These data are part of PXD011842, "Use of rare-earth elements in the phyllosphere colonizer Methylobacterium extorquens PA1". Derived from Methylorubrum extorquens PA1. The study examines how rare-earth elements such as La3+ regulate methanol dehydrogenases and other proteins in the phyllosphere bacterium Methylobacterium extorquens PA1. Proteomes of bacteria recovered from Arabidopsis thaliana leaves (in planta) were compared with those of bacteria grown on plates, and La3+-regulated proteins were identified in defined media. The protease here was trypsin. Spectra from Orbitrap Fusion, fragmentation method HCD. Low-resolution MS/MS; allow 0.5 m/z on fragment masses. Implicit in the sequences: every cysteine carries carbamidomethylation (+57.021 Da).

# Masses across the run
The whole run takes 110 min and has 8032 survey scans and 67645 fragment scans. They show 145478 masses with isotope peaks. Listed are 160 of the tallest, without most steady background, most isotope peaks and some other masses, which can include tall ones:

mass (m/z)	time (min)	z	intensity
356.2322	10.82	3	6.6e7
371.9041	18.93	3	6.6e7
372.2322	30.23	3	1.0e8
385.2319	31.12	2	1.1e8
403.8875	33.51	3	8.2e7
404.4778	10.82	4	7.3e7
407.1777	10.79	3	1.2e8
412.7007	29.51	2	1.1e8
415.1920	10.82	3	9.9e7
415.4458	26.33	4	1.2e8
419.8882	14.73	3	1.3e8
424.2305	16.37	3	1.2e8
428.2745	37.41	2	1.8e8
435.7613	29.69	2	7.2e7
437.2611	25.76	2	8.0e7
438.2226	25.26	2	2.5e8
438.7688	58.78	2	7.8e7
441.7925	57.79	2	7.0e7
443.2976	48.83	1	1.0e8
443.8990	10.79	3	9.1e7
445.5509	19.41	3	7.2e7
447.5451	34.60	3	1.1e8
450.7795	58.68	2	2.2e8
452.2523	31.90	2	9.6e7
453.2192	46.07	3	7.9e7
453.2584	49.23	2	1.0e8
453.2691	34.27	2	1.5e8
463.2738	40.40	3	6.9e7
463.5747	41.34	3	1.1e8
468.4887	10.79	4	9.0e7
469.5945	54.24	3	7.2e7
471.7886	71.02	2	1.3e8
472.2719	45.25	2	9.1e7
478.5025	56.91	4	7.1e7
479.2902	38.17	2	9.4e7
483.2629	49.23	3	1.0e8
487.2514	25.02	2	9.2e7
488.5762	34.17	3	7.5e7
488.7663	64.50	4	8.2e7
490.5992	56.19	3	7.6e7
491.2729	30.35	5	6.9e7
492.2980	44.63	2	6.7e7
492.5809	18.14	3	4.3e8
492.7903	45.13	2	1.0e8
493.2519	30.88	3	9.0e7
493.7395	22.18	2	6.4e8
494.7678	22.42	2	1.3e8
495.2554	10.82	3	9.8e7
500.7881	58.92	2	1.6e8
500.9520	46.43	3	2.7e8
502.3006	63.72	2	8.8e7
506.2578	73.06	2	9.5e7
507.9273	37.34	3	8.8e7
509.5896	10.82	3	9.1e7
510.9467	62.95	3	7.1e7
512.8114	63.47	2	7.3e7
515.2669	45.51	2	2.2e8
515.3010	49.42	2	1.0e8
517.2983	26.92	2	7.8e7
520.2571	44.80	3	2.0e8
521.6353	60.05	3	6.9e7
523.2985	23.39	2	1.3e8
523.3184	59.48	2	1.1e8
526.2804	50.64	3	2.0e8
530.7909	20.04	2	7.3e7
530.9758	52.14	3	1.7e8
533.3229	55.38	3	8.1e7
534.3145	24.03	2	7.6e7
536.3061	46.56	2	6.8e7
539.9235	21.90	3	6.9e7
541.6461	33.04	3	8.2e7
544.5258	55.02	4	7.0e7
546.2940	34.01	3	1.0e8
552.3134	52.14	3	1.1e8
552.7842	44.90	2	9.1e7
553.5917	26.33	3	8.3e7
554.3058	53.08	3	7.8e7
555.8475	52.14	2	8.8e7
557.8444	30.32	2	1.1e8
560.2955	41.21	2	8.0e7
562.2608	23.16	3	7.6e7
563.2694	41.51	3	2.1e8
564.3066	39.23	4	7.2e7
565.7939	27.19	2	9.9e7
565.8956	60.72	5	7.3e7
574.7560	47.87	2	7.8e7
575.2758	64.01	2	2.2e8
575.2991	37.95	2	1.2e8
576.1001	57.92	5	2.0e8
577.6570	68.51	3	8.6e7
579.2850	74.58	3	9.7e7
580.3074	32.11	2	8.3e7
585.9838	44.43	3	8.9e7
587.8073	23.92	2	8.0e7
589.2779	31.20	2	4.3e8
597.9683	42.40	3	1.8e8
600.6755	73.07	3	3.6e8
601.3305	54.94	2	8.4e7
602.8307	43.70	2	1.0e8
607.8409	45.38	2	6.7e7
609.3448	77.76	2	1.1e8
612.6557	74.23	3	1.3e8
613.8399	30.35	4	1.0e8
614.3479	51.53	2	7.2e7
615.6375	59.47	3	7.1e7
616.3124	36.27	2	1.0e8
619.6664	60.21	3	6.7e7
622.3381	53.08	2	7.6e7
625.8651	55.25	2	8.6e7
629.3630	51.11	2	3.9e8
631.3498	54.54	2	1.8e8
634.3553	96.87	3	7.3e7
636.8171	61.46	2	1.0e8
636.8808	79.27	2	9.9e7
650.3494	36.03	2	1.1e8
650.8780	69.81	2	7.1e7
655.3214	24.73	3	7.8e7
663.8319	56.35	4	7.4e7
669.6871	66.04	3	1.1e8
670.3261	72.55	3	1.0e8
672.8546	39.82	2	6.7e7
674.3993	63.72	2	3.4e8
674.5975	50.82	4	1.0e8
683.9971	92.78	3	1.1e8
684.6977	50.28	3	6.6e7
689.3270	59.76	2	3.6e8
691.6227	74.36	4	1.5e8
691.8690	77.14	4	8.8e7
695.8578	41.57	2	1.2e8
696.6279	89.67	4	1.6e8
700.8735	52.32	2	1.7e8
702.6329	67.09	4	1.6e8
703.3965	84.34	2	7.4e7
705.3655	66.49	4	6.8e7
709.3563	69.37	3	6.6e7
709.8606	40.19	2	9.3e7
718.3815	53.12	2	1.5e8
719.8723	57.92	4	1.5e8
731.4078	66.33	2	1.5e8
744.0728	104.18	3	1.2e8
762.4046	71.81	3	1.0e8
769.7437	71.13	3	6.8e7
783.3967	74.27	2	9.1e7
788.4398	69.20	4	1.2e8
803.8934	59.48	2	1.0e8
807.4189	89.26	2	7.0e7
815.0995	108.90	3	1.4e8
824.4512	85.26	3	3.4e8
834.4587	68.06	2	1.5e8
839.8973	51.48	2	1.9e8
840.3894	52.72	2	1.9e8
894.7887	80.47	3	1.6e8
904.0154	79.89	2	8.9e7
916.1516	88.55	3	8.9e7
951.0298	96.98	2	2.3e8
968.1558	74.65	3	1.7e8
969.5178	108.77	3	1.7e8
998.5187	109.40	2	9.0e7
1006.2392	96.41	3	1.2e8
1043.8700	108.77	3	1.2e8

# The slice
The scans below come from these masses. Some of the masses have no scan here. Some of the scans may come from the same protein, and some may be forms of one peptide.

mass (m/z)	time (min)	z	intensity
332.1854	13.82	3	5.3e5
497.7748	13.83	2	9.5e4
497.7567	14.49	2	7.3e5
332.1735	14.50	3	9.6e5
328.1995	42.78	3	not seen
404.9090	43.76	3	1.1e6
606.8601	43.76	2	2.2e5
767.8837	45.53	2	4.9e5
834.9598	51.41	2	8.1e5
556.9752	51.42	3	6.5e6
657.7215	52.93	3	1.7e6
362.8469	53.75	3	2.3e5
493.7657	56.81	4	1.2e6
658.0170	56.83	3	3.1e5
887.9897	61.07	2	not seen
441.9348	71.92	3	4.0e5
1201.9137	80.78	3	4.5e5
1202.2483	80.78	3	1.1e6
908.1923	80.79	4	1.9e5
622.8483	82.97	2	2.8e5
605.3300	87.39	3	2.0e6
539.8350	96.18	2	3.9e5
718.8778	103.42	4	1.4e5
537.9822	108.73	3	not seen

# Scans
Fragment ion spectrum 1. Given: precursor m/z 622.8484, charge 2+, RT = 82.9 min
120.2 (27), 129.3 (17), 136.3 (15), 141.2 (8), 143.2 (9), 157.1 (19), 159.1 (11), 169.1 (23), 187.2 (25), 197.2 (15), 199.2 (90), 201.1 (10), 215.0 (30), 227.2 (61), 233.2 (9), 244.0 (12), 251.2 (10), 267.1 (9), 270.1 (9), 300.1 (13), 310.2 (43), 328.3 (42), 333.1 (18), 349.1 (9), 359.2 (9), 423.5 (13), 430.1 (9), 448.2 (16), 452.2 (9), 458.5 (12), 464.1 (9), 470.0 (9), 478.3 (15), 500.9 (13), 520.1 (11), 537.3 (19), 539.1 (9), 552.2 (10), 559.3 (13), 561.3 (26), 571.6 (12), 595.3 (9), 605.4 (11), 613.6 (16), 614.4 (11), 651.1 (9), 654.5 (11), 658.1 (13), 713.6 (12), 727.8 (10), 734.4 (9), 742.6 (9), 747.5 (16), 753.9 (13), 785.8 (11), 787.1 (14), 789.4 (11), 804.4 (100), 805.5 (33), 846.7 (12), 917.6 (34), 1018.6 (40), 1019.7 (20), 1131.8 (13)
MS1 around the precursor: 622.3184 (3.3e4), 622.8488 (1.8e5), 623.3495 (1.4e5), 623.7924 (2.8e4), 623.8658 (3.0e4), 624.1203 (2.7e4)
Marked peaks:
- 159.1: imm. W
- 199.2: a2
- 227.2: b2
- 310.2: b3-H2O
- 328.3: b3
- 333.1: y3
- 448.2: y4
- 561.3: y5
- 747.5: y6
- 804.4: y7
- 805.5: y7 isotope
- 917.6: y8
- 1018.6: y9
- 1019.7: y9 isotope
- 1131.8: y10
Match: LLTLGWLDGEK [0.99]
Source protein: ABC1 atypical kinase-like domain-containing protein (TK0001_3036, A0A2N9AQN0, Methylorubrum extorquens)

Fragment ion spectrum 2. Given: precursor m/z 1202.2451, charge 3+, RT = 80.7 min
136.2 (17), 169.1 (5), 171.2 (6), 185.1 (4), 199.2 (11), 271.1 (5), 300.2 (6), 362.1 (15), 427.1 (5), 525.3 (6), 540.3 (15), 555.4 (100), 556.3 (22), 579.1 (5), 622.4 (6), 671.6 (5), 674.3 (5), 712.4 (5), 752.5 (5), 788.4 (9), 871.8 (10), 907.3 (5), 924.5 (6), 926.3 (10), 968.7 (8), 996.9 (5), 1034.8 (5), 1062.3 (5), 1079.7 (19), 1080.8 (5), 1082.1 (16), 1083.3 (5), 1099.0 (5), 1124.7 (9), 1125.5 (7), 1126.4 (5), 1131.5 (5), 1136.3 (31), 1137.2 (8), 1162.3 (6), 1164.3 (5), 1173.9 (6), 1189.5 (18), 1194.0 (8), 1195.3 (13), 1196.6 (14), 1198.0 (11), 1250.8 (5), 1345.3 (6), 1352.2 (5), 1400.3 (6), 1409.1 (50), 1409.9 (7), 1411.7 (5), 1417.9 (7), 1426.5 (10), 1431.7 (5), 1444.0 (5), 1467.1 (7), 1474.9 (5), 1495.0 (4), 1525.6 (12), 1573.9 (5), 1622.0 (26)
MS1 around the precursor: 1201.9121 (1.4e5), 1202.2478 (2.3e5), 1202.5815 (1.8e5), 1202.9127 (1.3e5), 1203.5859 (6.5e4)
Marked peaks:
- 136.2: imm. Y
- 171.2: a2
- 199.2: b2
- 362.1: b3
- 540.3: b5-H2O or y11++
- 555.4: y5
- 556.3: y5 isotope
- 788.4: b7
- 1079.7: y11
- 1080.8: y11 isotope
- 1082.1: y31+++
- 1124.7: y22++
- 1136.3: y32+++
- 1189.5: y23++
- 1196.6: precursor-H2O+++
- 1198.0: b22-H2O++
- 1400.3: y27-H2O++
- 1409.1: y27++
- 1417.9: b27++
- 1525.6: b29++
- 1573.9: y30++
Match: TPYPVDDPN(deam)IDEPRGPGSEPDYLPGGPTDPGIRL [0.35]
Source protein: Uncharacterized protein (KEC54_04410, A0A1P8QK80, Methylorubrum extorquens), if the peptide is right

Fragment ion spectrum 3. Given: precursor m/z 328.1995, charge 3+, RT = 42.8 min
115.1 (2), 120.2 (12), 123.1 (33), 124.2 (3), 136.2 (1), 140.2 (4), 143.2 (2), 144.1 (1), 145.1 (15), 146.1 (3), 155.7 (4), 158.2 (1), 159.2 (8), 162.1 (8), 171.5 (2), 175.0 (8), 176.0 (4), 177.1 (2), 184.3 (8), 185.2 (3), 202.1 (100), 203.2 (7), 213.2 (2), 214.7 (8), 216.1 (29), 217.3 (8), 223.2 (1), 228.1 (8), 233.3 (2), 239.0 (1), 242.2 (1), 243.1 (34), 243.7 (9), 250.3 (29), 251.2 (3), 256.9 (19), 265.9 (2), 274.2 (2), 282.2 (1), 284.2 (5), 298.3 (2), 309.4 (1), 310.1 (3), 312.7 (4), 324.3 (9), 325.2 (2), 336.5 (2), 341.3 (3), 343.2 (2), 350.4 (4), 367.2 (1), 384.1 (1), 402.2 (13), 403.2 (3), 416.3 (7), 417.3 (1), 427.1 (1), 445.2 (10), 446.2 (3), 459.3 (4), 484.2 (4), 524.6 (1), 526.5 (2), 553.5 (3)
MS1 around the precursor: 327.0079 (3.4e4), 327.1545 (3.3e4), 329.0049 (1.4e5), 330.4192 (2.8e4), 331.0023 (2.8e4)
Marked peaks: no assignments
Match: no confident match

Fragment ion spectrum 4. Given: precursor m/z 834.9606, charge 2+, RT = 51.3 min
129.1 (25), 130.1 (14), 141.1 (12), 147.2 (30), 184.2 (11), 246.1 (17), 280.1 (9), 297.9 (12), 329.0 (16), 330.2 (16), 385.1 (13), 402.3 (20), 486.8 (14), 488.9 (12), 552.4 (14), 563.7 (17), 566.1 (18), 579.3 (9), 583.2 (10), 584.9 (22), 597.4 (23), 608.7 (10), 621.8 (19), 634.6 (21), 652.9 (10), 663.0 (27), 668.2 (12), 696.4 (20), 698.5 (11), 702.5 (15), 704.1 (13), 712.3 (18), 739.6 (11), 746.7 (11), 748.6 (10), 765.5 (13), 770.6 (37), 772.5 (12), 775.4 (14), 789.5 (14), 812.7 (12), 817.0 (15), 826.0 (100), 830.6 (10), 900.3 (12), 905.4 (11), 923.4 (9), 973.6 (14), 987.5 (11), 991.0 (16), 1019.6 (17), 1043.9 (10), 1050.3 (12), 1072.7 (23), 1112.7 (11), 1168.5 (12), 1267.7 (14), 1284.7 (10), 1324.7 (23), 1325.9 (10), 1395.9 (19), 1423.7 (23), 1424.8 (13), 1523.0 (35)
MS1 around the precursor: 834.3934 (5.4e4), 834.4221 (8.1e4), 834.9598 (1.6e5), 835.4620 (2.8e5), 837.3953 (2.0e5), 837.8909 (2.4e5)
Marked peaks:
- 129.1: y1-H2O
- 147.2: y1
- 246.1: y2
- 402.3: y4
- 583.2: b5
- 584.9: b10++
- 663.0: b12++
- 775.4: y7
- 826.0: precursor-H2O++
- 987.5: y9
- 1168.5: b10
- 1267.7: b11
- 1324.7: b12
- 1325.9: b12 isotope
- 1423.7: b13
- 1424.8: b13 isotope
- 1523.0: b14
Match: DVRPDVVLNCVGVVK [0.99]
Source protein: dTDP-4-dehydrorhamnose reductase (TK0001_1611, A0A2N9ALN2, Methylorubrum extorquens)

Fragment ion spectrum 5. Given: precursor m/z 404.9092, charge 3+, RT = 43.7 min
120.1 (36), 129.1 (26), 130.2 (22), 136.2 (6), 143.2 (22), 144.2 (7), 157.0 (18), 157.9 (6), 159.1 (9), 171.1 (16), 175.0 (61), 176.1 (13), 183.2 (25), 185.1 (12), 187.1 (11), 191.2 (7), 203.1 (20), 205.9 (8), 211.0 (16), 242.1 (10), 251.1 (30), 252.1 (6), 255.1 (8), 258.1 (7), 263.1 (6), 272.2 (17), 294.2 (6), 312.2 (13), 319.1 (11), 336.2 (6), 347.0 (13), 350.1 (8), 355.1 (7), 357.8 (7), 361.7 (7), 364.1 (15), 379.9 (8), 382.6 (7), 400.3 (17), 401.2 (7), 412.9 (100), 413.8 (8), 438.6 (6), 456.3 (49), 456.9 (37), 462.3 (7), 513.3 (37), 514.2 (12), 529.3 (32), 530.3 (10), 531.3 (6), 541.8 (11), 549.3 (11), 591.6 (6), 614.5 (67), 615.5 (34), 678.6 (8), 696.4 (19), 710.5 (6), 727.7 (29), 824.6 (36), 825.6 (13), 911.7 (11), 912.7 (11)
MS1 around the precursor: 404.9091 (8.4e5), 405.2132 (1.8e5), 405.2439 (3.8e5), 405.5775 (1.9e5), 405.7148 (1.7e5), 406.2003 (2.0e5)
Marked peaks:
- 175.0: y1 or a2
- 185.1: b2-H2O
- 203.1: b2
- 255.1: y2-NH3
- 272.2: y2
- 364.1: y6++
- 400.3: y3
- 401.2: y3 isotope
- 412.9: y7++
- 456.3: y8++
- 462.3: b9-H2O++
- 513.3: y4
- 514.2: y4 isotope
- 541.8: y10++
- 614.5: y5
- 615.5: y5 isotope
- 710.5: y6-NH3
- 824.6: y7
- 825.6: y7 isotope
- 911.7: y8
Match: MAVSPLTLKPR [0.99]
Source protein: Polyphosphate kinase (ppk, A0A1S1P539, Methylorubrum extorquens)

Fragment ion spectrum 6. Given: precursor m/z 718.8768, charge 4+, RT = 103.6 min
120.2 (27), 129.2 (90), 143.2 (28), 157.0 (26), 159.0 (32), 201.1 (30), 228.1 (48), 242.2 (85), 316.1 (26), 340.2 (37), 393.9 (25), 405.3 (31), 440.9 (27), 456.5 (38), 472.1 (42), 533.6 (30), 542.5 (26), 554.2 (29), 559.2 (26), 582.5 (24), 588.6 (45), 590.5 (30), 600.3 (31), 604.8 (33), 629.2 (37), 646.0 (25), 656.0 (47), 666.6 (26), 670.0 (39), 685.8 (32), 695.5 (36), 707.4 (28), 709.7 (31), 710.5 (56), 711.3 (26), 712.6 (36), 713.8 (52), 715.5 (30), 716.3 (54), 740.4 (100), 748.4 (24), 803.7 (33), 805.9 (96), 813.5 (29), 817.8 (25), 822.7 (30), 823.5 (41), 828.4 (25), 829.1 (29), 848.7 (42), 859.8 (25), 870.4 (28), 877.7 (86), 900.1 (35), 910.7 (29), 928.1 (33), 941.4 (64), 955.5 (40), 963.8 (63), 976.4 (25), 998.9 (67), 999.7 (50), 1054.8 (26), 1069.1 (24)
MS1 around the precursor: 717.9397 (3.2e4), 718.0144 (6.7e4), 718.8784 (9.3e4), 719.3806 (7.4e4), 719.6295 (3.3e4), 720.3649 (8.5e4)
Marked peaks:
- 120.2: imm. F
- 157.0: y1-H2O or y2++
- 242.2: b2
- 405.3: b3
- 712.6: y12++
- 748.4: b6
- 805.9: y14++
- 813.5: y7
- 870.4: y15++
- 877.7: y23+++
- 900.1: b24+++
- 910.7: y16-H2O++
- 941.4: y8
- 955.5: y17++
- 998.9: y18++
- 1054.8: y9
Match: LQYPDMQSAVEADLKQLQVAFALHR isolated at M+1 [0.95]
Source protein: ABC1 atypical kinase-like domain-containing protein (TK0001_3036, A0A2N9AQN0, Methylorubrum extorquens)

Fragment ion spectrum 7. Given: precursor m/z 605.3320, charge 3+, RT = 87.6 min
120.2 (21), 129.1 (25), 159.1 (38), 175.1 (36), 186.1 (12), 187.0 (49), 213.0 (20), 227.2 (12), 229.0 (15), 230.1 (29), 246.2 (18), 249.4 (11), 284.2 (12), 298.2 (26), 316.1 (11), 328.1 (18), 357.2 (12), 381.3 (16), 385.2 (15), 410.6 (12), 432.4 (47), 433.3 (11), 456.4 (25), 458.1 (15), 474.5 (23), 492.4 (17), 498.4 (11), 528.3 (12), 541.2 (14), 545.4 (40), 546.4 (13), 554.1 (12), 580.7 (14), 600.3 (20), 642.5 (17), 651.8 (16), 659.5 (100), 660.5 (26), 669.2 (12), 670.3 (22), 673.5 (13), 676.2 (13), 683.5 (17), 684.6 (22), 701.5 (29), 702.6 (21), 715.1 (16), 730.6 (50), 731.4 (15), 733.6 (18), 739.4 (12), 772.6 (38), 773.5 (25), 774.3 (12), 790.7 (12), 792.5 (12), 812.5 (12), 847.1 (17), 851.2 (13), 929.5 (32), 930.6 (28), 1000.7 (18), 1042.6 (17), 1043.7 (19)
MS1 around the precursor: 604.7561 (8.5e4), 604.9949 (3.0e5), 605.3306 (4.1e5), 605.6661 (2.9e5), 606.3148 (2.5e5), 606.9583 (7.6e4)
Marked peaks:
- 159.1: imm. W
- 175.1: y1
- 246.2: y2
- 432.4: y3
- 433.3: y3 isotope
- 456.4: b8-H2O++
- 545.4: y4
- 546.4: y4 isotope
- 600.3: b5
- 642.5: y5-NH3
- 659.5: y5
- 660.5: y5 isotope
- 701.5: b6
- 772.6: y6
- 929.5: b8
- 1000.7: y8
- 1042.6: b9
Match: KLDNETIDILNIWAR [0.99]
Source protein: ABC1 atypical kinase-like domain-containing protein (TK0001_3036, A0A2N9AQN0, Methylorubrum extorquens)

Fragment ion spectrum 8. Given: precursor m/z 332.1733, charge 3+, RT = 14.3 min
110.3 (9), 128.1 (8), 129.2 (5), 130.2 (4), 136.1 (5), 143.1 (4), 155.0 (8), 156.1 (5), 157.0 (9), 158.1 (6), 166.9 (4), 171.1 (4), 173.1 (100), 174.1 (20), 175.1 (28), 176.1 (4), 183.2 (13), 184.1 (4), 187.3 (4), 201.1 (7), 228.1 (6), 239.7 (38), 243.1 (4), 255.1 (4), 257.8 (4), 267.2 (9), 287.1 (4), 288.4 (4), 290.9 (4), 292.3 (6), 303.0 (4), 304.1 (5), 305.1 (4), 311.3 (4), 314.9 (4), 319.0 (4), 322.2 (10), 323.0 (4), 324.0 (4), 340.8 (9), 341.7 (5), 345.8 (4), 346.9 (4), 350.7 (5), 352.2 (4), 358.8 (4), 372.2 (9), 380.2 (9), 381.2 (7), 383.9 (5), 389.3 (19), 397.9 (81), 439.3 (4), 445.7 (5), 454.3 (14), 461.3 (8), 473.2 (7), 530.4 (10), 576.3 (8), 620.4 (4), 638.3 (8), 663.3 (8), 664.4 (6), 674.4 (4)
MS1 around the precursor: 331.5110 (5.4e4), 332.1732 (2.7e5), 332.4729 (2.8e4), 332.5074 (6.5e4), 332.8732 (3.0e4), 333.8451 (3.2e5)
Marked peaks:
- 157.0: y1-H2O
- 173.1: a2
- 175.1: y1
- 183.2: b2-H2O
- 201.1: b2
- 239.7: y3++
- 287.1: a3
- 322.2: y2
- 340.8: y5++
- 397.9: y6++
- 454.3: y7++
- 461.3: y3-NH3
- 576.3: y4-NH3
Match: SLNSDRFR [0.99]
Source protein: dTDP-4-dehydrorhamnose reductase (TK0001_1611, A0A2N9ALN2, Methylorubrum extorquens)

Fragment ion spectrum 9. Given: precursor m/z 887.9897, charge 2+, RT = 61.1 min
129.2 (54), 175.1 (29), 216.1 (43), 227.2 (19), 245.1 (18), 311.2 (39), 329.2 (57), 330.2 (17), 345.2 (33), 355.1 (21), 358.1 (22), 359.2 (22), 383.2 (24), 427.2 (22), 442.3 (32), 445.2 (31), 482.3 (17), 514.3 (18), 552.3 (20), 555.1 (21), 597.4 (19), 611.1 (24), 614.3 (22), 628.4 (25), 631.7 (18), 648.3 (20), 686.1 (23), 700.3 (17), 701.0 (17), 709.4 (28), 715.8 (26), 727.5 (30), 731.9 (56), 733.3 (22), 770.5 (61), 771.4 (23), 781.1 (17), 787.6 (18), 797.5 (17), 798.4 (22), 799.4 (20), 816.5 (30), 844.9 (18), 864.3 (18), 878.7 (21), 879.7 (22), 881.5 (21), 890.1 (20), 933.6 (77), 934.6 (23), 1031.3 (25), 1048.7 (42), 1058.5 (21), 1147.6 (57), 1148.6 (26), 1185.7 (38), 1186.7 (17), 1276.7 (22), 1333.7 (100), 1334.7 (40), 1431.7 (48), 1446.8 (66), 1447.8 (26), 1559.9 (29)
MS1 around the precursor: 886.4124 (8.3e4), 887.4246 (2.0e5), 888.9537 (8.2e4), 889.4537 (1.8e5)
Marked peaks:
- 175.1: y1
- 216.1: b2
- 311.2: b3-H2O
- 329.2: b3
- 442.3: b4
- 482.3: b5-NH3
- 628.4: b6
- 709.4: b7-H2O
- 727.5: b7
- 770.5: y7
- 771.4: y7 isotope
- 933.6: y8
- 934.6: y8 isotope
- 1048.7: y9
- 1147.6: y10
- 1148.6: y10 isotope
- 1276.7: y11
- 1333.7: y12
- 1334.7: y12 isotope
- 1446.8: y13
- 1447.8: y13 isotope
- 1559.9: y14
Match: SKLLGEVDYPNAVTLR [0.99]
Source protein: dTDP-4-dehydrorhamnose reductase (TK0001_1611, A0A2N9ALN2, Methylorubrum extorquens)

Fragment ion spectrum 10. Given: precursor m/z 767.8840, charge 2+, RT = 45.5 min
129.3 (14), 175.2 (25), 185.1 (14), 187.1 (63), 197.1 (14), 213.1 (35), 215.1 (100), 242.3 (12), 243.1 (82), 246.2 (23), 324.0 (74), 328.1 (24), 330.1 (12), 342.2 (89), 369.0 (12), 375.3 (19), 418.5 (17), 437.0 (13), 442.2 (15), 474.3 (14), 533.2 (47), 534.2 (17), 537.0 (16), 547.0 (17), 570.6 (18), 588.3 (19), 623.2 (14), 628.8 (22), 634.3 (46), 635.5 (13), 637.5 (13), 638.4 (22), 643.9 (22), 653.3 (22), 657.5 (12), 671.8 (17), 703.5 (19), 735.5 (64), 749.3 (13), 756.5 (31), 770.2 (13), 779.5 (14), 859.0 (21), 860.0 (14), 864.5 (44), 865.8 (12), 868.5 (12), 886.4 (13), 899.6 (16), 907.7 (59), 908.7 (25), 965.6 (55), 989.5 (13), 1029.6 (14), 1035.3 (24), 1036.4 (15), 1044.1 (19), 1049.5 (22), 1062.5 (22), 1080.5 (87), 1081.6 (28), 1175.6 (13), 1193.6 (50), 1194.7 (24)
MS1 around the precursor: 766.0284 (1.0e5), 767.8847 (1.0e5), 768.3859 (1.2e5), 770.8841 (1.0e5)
Marked peaks:
- 175.2: y1
- 215.1: a2
- 243.1: b2
- 246.2: y2
- 342.2: b3
- 375.3: y3
- 533.2: y5
- 534.2: y5 isotope
- 634.3: y6
- 635.5: y6 isotope
- 703.5: y13++
- 735.5: y7
- 864.5: y8
- 965.6: y9
- 1062.5: y10-H2O
- 1080.5: y10
- 1081.6: y10 isotope
- 1193.6: y11
- 1194.7: y11 isotope
Match: EIVLDTETTGTEAR [0.99]
Source protein: DNA polymerase III subunit epsilon (dnaQ, A0A1S1P287, Methylorubrum extorquens)

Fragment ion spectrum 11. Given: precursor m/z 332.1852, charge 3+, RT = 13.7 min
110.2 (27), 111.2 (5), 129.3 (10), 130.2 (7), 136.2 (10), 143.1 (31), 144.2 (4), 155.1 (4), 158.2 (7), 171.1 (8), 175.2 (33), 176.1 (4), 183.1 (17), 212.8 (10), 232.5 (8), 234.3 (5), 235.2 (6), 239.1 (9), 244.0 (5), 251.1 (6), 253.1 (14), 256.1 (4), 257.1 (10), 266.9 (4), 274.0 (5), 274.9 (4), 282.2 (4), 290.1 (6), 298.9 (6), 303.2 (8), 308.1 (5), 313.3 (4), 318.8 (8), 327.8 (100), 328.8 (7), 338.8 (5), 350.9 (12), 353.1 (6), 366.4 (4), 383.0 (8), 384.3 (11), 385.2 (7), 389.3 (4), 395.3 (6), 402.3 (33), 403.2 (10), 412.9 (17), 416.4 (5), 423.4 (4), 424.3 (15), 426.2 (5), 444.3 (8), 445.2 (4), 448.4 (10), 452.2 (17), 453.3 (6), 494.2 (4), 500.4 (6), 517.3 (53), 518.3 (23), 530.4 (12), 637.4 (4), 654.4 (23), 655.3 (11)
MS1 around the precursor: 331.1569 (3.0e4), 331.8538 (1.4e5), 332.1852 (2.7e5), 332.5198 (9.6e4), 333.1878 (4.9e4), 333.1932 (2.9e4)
Marked peaks:
- 110.2: imm. H
- 143.1: a2
- 171.1: b2 or b4++
- 175.2: y1
- 318.8: y5-H2O++
- 327.8: y5++
- 384.3: y6++ or y3-H2O
- 402.3: y3
- 403.2: y3 isotope
- 412.9: y7++
- 448.4: y8++
- 517.3: y4
- 518.3: y4 isotope
- 654.4: y5
- 655.3: y5 isotope
Match: VAGLHDQVR [0.99]
Source protein: Polyphosphate kinase (ppk, A0A1S1P539, Methylorubrum extorquens)

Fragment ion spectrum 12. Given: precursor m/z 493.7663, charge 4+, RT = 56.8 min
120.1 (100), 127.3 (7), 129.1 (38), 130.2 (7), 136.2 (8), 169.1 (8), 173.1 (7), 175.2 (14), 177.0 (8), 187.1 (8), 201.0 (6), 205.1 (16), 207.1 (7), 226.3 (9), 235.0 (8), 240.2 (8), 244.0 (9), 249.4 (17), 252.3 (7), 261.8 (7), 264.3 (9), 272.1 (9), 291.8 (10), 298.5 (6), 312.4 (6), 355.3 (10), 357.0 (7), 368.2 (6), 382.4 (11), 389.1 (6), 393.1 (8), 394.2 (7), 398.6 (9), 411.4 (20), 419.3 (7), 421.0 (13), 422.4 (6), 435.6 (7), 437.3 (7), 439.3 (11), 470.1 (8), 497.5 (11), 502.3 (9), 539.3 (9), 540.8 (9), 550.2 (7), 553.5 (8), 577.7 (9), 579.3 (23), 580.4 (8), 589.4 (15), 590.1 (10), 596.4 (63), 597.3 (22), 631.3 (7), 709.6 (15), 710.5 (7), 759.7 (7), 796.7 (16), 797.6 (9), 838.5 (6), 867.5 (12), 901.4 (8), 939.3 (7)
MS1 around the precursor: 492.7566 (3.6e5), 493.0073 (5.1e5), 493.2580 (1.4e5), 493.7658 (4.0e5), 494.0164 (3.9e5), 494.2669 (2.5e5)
Marked peaks:
- 120.1: imm. F
- 175.2: y1
- 187.1: b2-H2O
- 205.1: b2
- 312.4: y2
- 411.4: y3
- 439.3: b4
- 539.3: y4
- 540.8: y11++
- 553.5: b11++
- 596.4: y5
- 597.3: y5 isotope
- 709.6: y6
- 710.5: y6 isotope
- 867.5: y8
Match: FGSFDLKPAAAASLGQVHR [0.99]
Source protein: ABC1 atypical kinase-like domain-containing protein (TK0001_3036, A0A2N9AQN0, Methylorubrum extorquens)

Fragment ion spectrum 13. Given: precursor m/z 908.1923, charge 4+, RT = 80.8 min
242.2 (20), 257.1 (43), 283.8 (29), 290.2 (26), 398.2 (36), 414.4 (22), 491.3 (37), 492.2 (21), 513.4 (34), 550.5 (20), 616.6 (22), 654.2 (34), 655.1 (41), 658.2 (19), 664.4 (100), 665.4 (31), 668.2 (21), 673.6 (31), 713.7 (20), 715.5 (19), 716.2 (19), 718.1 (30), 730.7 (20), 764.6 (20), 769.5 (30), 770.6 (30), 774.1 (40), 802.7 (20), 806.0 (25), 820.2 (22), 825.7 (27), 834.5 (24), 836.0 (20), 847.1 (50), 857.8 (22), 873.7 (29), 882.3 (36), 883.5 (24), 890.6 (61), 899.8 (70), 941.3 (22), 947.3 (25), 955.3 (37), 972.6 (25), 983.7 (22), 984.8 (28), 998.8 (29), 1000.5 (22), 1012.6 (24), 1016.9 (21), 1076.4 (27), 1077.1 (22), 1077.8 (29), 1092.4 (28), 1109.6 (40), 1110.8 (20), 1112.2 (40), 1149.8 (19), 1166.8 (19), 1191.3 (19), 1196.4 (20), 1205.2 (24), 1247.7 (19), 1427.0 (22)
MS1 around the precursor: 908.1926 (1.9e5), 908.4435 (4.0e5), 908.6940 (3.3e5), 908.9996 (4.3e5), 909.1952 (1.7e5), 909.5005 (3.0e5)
Marked peaks:
- 242.2: b3
- 491.3: y4
- 654.2: y5
- 664.4: b7
- 665.4: b7 isotope
- 673.6: b13++
- 718.1: b21+++
- 769.5: y6
- 847.1: b16++
- 882.3: y7
- 890.6: b17++
- 955.3: b18++
- 1076.4: b21++
- 1109.6: y9
- 1110.8: y9 isotope
- 1112.2: b22++
Match: AAVIHGDPHLGNYTVFSEGGEAQGINLLDYGCVR [0.90]
Source protein: ABC1 atypical kinase-like domain-containing protein (TK0001_3036, A0A2N9AQN0, Methylorubrum extorquens)

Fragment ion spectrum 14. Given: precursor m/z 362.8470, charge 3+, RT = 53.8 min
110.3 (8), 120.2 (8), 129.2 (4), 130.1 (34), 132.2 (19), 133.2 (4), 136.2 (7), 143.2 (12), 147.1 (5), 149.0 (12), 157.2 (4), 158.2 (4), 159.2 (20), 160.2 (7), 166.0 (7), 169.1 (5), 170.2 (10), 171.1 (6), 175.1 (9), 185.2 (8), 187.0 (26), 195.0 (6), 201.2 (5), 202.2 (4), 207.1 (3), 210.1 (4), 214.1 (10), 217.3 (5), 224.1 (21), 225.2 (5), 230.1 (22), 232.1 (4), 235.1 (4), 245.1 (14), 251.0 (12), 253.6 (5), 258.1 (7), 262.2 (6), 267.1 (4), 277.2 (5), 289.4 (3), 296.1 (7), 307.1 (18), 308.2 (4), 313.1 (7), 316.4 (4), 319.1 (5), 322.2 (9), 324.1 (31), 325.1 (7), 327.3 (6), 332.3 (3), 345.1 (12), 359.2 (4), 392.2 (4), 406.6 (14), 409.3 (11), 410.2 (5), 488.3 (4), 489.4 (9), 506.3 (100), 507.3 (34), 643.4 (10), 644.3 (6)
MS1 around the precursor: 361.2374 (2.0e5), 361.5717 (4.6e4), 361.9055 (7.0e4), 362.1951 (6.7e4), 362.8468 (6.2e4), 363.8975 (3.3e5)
Marked peaks:
- 120.2: imm. F
- 159.2: imm. W
- 175.1: y1
- 230.1: a2
- 258.1: b2
- 262.2: y2
- 322.2: y5++
- 409.3: y3
- 506.3: y4
- 507.3: y4 isotope
- 643.4: y5
- 644.3: y5 isotope
Match: AWWHPFSR [0.99]
Source protein: ABC1 atypical kinase-like domain-containing protein (TK0001_3036, A0A2N9AQN0, Methylorubrum extorquens)

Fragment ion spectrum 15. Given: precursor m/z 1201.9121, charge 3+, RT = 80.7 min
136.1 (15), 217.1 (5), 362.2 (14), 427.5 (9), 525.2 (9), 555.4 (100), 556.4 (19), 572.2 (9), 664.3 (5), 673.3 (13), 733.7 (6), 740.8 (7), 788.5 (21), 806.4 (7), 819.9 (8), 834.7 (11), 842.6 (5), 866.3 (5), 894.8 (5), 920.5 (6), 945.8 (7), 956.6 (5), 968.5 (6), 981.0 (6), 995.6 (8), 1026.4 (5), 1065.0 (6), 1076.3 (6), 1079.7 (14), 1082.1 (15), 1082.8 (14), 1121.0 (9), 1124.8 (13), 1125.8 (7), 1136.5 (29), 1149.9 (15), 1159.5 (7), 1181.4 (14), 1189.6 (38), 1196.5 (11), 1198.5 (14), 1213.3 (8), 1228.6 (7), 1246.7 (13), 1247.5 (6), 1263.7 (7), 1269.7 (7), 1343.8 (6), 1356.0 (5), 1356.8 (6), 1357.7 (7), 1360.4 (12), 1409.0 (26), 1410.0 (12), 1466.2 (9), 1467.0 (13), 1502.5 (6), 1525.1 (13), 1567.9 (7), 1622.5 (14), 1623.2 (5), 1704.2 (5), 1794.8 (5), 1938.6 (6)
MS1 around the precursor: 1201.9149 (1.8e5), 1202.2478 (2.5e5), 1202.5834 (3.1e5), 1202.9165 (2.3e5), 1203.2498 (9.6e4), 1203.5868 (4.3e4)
Marked peaks:
- 136.1: imm. Y
- 362.2: b3
- 555.4: y5
- 556.4: y5 isotope
- 673.3: b6
- 788.5: b7
- 1076.3: y21++
- 1079.7: y11
- 1124.8: y22++
- 1246.7: y24++
- 1356.0: y13
- 1356.8: b12
- 1360.4: y26++
- 1409.0: y27++
- 1466.2: y28++
- 1525.1: b29++
- 1567.9: y15
Match: TPYPVDDPNIDEPRGPGSEPDYLPGGPTDPGIRL [0.90]
Source protein: Uncharacterized protein (KEC54_04410, A0A1P8QK80, Methylorubrum extorquens)

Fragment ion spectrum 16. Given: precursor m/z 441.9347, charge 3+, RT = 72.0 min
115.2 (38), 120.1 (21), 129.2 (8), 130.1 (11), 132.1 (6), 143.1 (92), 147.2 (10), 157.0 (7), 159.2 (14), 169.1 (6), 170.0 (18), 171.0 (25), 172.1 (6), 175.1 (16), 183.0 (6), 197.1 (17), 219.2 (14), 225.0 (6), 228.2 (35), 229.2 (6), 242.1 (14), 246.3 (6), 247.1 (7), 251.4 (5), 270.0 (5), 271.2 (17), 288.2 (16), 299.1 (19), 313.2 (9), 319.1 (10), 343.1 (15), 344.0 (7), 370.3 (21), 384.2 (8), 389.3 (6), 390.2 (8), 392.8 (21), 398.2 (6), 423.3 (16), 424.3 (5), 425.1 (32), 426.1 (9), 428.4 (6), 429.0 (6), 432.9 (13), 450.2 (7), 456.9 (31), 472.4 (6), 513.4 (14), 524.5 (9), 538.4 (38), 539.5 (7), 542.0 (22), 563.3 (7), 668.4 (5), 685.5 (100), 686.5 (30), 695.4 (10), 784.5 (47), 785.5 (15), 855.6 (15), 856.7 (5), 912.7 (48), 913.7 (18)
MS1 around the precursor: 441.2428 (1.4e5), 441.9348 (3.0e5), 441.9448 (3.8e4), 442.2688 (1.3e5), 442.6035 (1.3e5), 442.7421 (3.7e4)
Marked peaks:
- 115.2: a2
- 120.1: imm. F
- 143.1: b2
- 175.1: y1
- 242.1: b3
- 288.2: y2
- 299.1: b4
- 392.8: y6++
- 425.1: y3
- 426.1: y3 isotope
- 428.4: y7++
- 450.2: b10++
- 456.9: y8++
- 513.4: y9++
- 538.4: y4
- 539.5: y4 isotope
- 542.0: y10++
- 668.4: y5-NH3
- 685.5: y5
- 686.5: y5 isotope
- 784.5: y6
- 785.5: y6 isotope
- 855.6: y7
- 856.7: y7 isotope
- 912.7: y8
- 913.7: y8 isotope
Match: AAVGLGAVFLHLR [0.99]
Source protein: ABC1 atypical kinase-like domain-containing protein (TK0001_3036, A0A2N9AQN0, Methylorubrum extorquens)

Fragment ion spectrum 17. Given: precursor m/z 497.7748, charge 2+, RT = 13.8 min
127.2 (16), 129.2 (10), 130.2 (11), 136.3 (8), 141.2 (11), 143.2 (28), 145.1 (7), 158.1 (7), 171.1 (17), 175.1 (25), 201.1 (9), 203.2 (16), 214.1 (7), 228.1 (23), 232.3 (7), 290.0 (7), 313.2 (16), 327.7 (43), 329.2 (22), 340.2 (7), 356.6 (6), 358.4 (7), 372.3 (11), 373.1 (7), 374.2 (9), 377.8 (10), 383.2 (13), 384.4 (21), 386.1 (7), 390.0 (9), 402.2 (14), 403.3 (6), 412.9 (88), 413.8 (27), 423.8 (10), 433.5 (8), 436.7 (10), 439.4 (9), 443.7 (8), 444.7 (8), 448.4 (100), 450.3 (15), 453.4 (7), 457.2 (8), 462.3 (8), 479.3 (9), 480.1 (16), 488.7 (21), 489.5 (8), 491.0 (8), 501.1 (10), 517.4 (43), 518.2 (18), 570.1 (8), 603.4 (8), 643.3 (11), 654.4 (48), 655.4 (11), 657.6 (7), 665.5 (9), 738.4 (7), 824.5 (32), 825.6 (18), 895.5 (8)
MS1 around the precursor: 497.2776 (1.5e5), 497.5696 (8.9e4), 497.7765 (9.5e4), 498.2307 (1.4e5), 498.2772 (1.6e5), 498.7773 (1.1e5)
The same neutral mass as scan 11, in a different charge state and at about the same time. Recurring here: scan 11's y1, y3, y4, y5, y5++, y7++ and y8++.
Marked peaks:
- 143.2: a2
- 158.1: y1-NH3
- 171.1: b2
- 175.1: y1
- 228.1: b3
- 327.7: y5++
- 402.2: y3
- 412.9: y7++
- 448.4: y8++
- 450.3: a5
- 488.7: precursor-H2O++
- 517.4: y4
- 518.2: y4 isotope
- 654.4: y5
- 655.4: y5 isotope
- 824.5: y7
- 825.6: y7 isotope
- 895.5: y8
Match: VAGLHDQVR [0.99]
Source protein: Polyphosphate kinase (ppk, A0A1S1P539, Methylorubrum extorquens)

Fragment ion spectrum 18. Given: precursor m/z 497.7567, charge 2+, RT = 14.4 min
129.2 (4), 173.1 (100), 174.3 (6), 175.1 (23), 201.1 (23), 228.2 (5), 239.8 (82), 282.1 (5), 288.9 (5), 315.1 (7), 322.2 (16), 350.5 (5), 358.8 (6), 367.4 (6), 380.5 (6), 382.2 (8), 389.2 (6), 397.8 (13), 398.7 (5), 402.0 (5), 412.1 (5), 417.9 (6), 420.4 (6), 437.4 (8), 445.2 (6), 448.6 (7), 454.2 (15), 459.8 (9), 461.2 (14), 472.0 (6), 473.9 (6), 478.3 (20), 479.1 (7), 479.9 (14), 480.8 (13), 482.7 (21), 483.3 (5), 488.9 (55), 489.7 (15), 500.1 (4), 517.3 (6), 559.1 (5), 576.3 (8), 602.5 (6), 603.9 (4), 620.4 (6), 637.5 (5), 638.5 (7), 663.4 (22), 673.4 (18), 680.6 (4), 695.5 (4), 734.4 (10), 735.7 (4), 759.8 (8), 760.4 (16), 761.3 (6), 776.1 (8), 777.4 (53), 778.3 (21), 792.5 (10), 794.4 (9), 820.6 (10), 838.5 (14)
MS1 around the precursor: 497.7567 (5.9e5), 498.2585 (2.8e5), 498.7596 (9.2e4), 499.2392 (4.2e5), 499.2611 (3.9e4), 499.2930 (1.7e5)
The same neutral mass as scan 8, at another charge and at about the same time. Shared peaks include that scan's b2, y1, y2 and y6++.
Marked peaks:
- 173.1: a2
- 175.1: y1
- 201.1: b2
- 322.2: y2
- 397.8: y6++
- 478.3: y3
- 479.1: y3 isotope
- 488.9: precursor-H2O++
- 517.3: b5
- 576.3: y4-NH3
- 663.4: y5-NH3
- 673.4: b6
- 777.4: y6-NH3
- 778.3: y6-NH3 isotope
- 794.4: y6
- 820.6: b7
Match: SLNSDRFR [0.99]
Source protein: dTDP-4-dehydrorhamnose reductase (TK0001_1611, A0A2N9ALN2, Methylorubrum extorquens)

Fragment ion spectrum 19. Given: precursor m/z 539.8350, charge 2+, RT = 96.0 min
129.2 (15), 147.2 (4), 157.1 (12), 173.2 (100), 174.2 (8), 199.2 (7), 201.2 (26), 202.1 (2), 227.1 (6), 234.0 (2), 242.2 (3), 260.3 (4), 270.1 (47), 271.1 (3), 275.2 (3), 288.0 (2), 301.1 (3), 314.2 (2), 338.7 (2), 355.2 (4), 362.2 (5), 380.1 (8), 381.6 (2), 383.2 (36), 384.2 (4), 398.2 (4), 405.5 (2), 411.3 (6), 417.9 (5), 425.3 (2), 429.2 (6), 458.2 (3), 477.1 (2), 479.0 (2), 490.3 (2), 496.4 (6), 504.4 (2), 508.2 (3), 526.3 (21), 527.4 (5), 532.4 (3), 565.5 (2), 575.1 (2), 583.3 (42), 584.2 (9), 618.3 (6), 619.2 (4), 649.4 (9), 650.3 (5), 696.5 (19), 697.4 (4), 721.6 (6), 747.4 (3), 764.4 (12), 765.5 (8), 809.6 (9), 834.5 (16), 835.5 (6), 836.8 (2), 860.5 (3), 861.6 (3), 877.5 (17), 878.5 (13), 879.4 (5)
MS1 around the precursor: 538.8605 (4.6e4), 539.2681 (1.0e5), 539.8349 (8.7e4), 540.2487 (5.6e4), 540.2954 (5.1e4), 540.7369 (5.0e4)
Marked peaks: no assignments
Match: unassigned

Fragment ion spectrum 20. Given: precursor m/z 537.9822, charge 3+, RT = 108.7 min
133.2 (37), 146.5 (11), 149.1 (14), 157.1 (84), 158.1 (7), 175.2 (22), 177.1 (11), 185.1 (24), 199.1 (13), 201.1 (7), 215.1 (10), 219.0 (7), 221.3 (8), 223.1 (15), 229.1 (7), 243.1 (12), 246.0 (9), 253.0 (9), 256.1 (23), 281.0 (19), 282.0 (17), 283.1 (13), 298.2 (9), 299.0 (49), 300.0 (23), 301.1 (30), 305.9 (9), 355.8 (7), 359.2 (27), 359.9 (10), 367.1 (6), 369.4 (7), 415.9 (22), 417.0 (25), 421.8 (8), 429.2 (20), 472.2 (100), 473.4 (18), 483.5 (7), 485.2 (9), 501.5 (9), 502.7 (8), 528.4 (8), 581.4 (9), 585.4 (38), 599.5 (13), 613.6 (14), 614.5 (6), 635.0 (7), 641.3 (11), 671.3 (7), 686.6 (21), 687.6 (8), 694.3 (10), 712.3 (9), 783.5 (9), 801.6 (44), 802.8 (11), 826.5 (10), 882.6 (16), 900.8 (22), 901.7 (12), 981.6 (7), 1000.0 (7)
Marked peaks:
- 157.1: a2 or y1-H2O
- 175.2: y1
- 185.1: b2
- 229.1: y2-NH3
- 246.0: y2
- 256.1: b3
- 359.2: y3
- 369.4: b4
- 472.2: y4
- 585.4: y5
- 686.6: y6
- 687.6: y6 isotope
- 694.3: b7-H2O
- 712.3: b7
- 801.6: y7
- 802.8: y7 isotope
- 981.6: y9-H2O
Match: AIALEDVVDTLLLAR [0.99]
Source protein: DNA polymerase III subunit epsilon (dnaQ, A0A1S1P287, Methylorubrum extorquens)

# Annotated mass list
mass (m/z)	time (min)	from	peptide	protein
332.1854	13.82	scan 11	VAGLHDQVR	ppk
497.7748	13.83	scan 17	VAGLHDQVR	ppk
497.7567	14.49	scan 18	SLNSDRFR	dTDP-4-dehydrorhamnose reductase (A0A2N9ALN2)
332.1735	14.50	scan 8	SLNSDRFR	dTDP-4-dehydrorhamnose reductase (A0A2N9ALN2)
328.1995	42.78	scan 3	not assigned	-
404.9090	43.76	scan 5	MAVSPLTLKPR	ppk
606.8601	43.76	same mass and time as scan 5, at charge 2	MAVSPLTLKPR	ppk
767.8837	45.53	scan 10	EIVLDTETTGTEAR	dnaQ
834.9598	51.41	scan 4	DVRPDVVLNCVGVVK	dTDP-4-dehydrorhamnose reductase (A0A2N9ALN2)
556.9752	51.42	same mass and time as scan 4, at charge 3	DVRPDVVLNCVGVVK	dTDP-4-dehydrorhamnose reductase (A0A2N9ALN2)
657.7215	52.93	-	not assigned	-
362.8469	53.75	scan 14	AWWHPFSR	ABC1 atypical kinase-like domain-containing protein (A0A2N9AQN0)
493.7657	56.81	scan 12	FGSFDLKPAAAASLGQVHR	ABC1 atypical kinase-like domain-containing protein (A0A2N9AQN0)
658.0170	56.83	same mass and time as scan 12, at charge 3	FGSFDLKPAAAASLGQVHR	ABC1 atypical kinase-like domain-containing protein (A0A2N9AQN0)
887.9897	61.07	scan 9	SKLLGEVDYPNAVTLR	dTDP-4-dehydrorhamnose reductase (A0A2N9ALN2)
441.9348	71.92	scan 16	AAVGLGAVFLHLR	ABC1 atypical kinase-like domain-containing protein (A0A2N9AQN0)
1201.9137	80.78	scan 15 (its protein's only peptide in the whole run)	TPYPVDDPNIDEPRGPGSEPDYLPGGPTDPGIRL	Uncharacterized protein (A0A1P8QK80) (rests on one peptide)
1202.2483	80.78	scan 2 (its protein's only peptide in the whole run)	TPYPVDDPN(deam)IDEPRGPGSEPDYLPGGPTDPGIRL (only a guess)	Uncharacterized protein (A0A1P8QK80), if the peptide is right (rests on one peptide)
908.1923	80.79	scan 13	AAVIHGDPHLGNYTVFSEGGEAQGINLLDYGCVR	ABC1 atypical kinase-like domain-containing protein (A0A2N9AQN0)
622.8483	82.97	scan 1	LLTLGWLDGEK	ABC1 atypical kinase-like domain-containing protein (A0A2N9AQN0)
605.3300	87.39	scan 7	KLDNETIDILNIWAR	ABC1 atypical kinase-like domain-containing protein (A0A2N9AQN0)
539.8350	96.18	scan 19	not assigned	-
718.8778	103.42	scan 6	LQYPDMQSAVEADLKQLQVAFALHR isolated at M+1	ABC1 atypical kinase-like domain-containing protein (A0A2N9AQN0)
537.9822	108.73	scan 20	AIALEDVVDTLLLAR	dnaQ

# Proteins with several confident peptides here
- Scans 1, 6, 7, 12, 13, 14 and 16: 7 peptides of ABC1 atypical kinase-like domain-containing protein (TK0001_3036, A0A2N9AQN0, Methylorubrum extorquens). These scans cover residues 116-134, 147-171, 230-240, 262-303, 339-353 and 406-418 of its 456 residues.
- Scans 4, 8, 9 and 18: 3 peptides of dTDP-4-dehydrorhamnose reductase (TK0001_1611, A0A2N9ALN2, Methylorubrum extorquens). These scans cover residues 56-70, 134-149 and 245-252 of its 281 residues.
- Scans 5, 11 and 17: 2 peptides of Polyphosphate kinase (ppk, A0A1S1P539, Methylorubrum extorquens). These scans cover residues 134-142 and 579-589 of its 788 residues.
- Scans 10 and 20: 2 peptides of DNA polymerase III subunit epsilon (dnaQ, A0A1S1P287, Methylorubrum extorquens). These scans cover residues 4-17 and 113-127 of its 236 residues.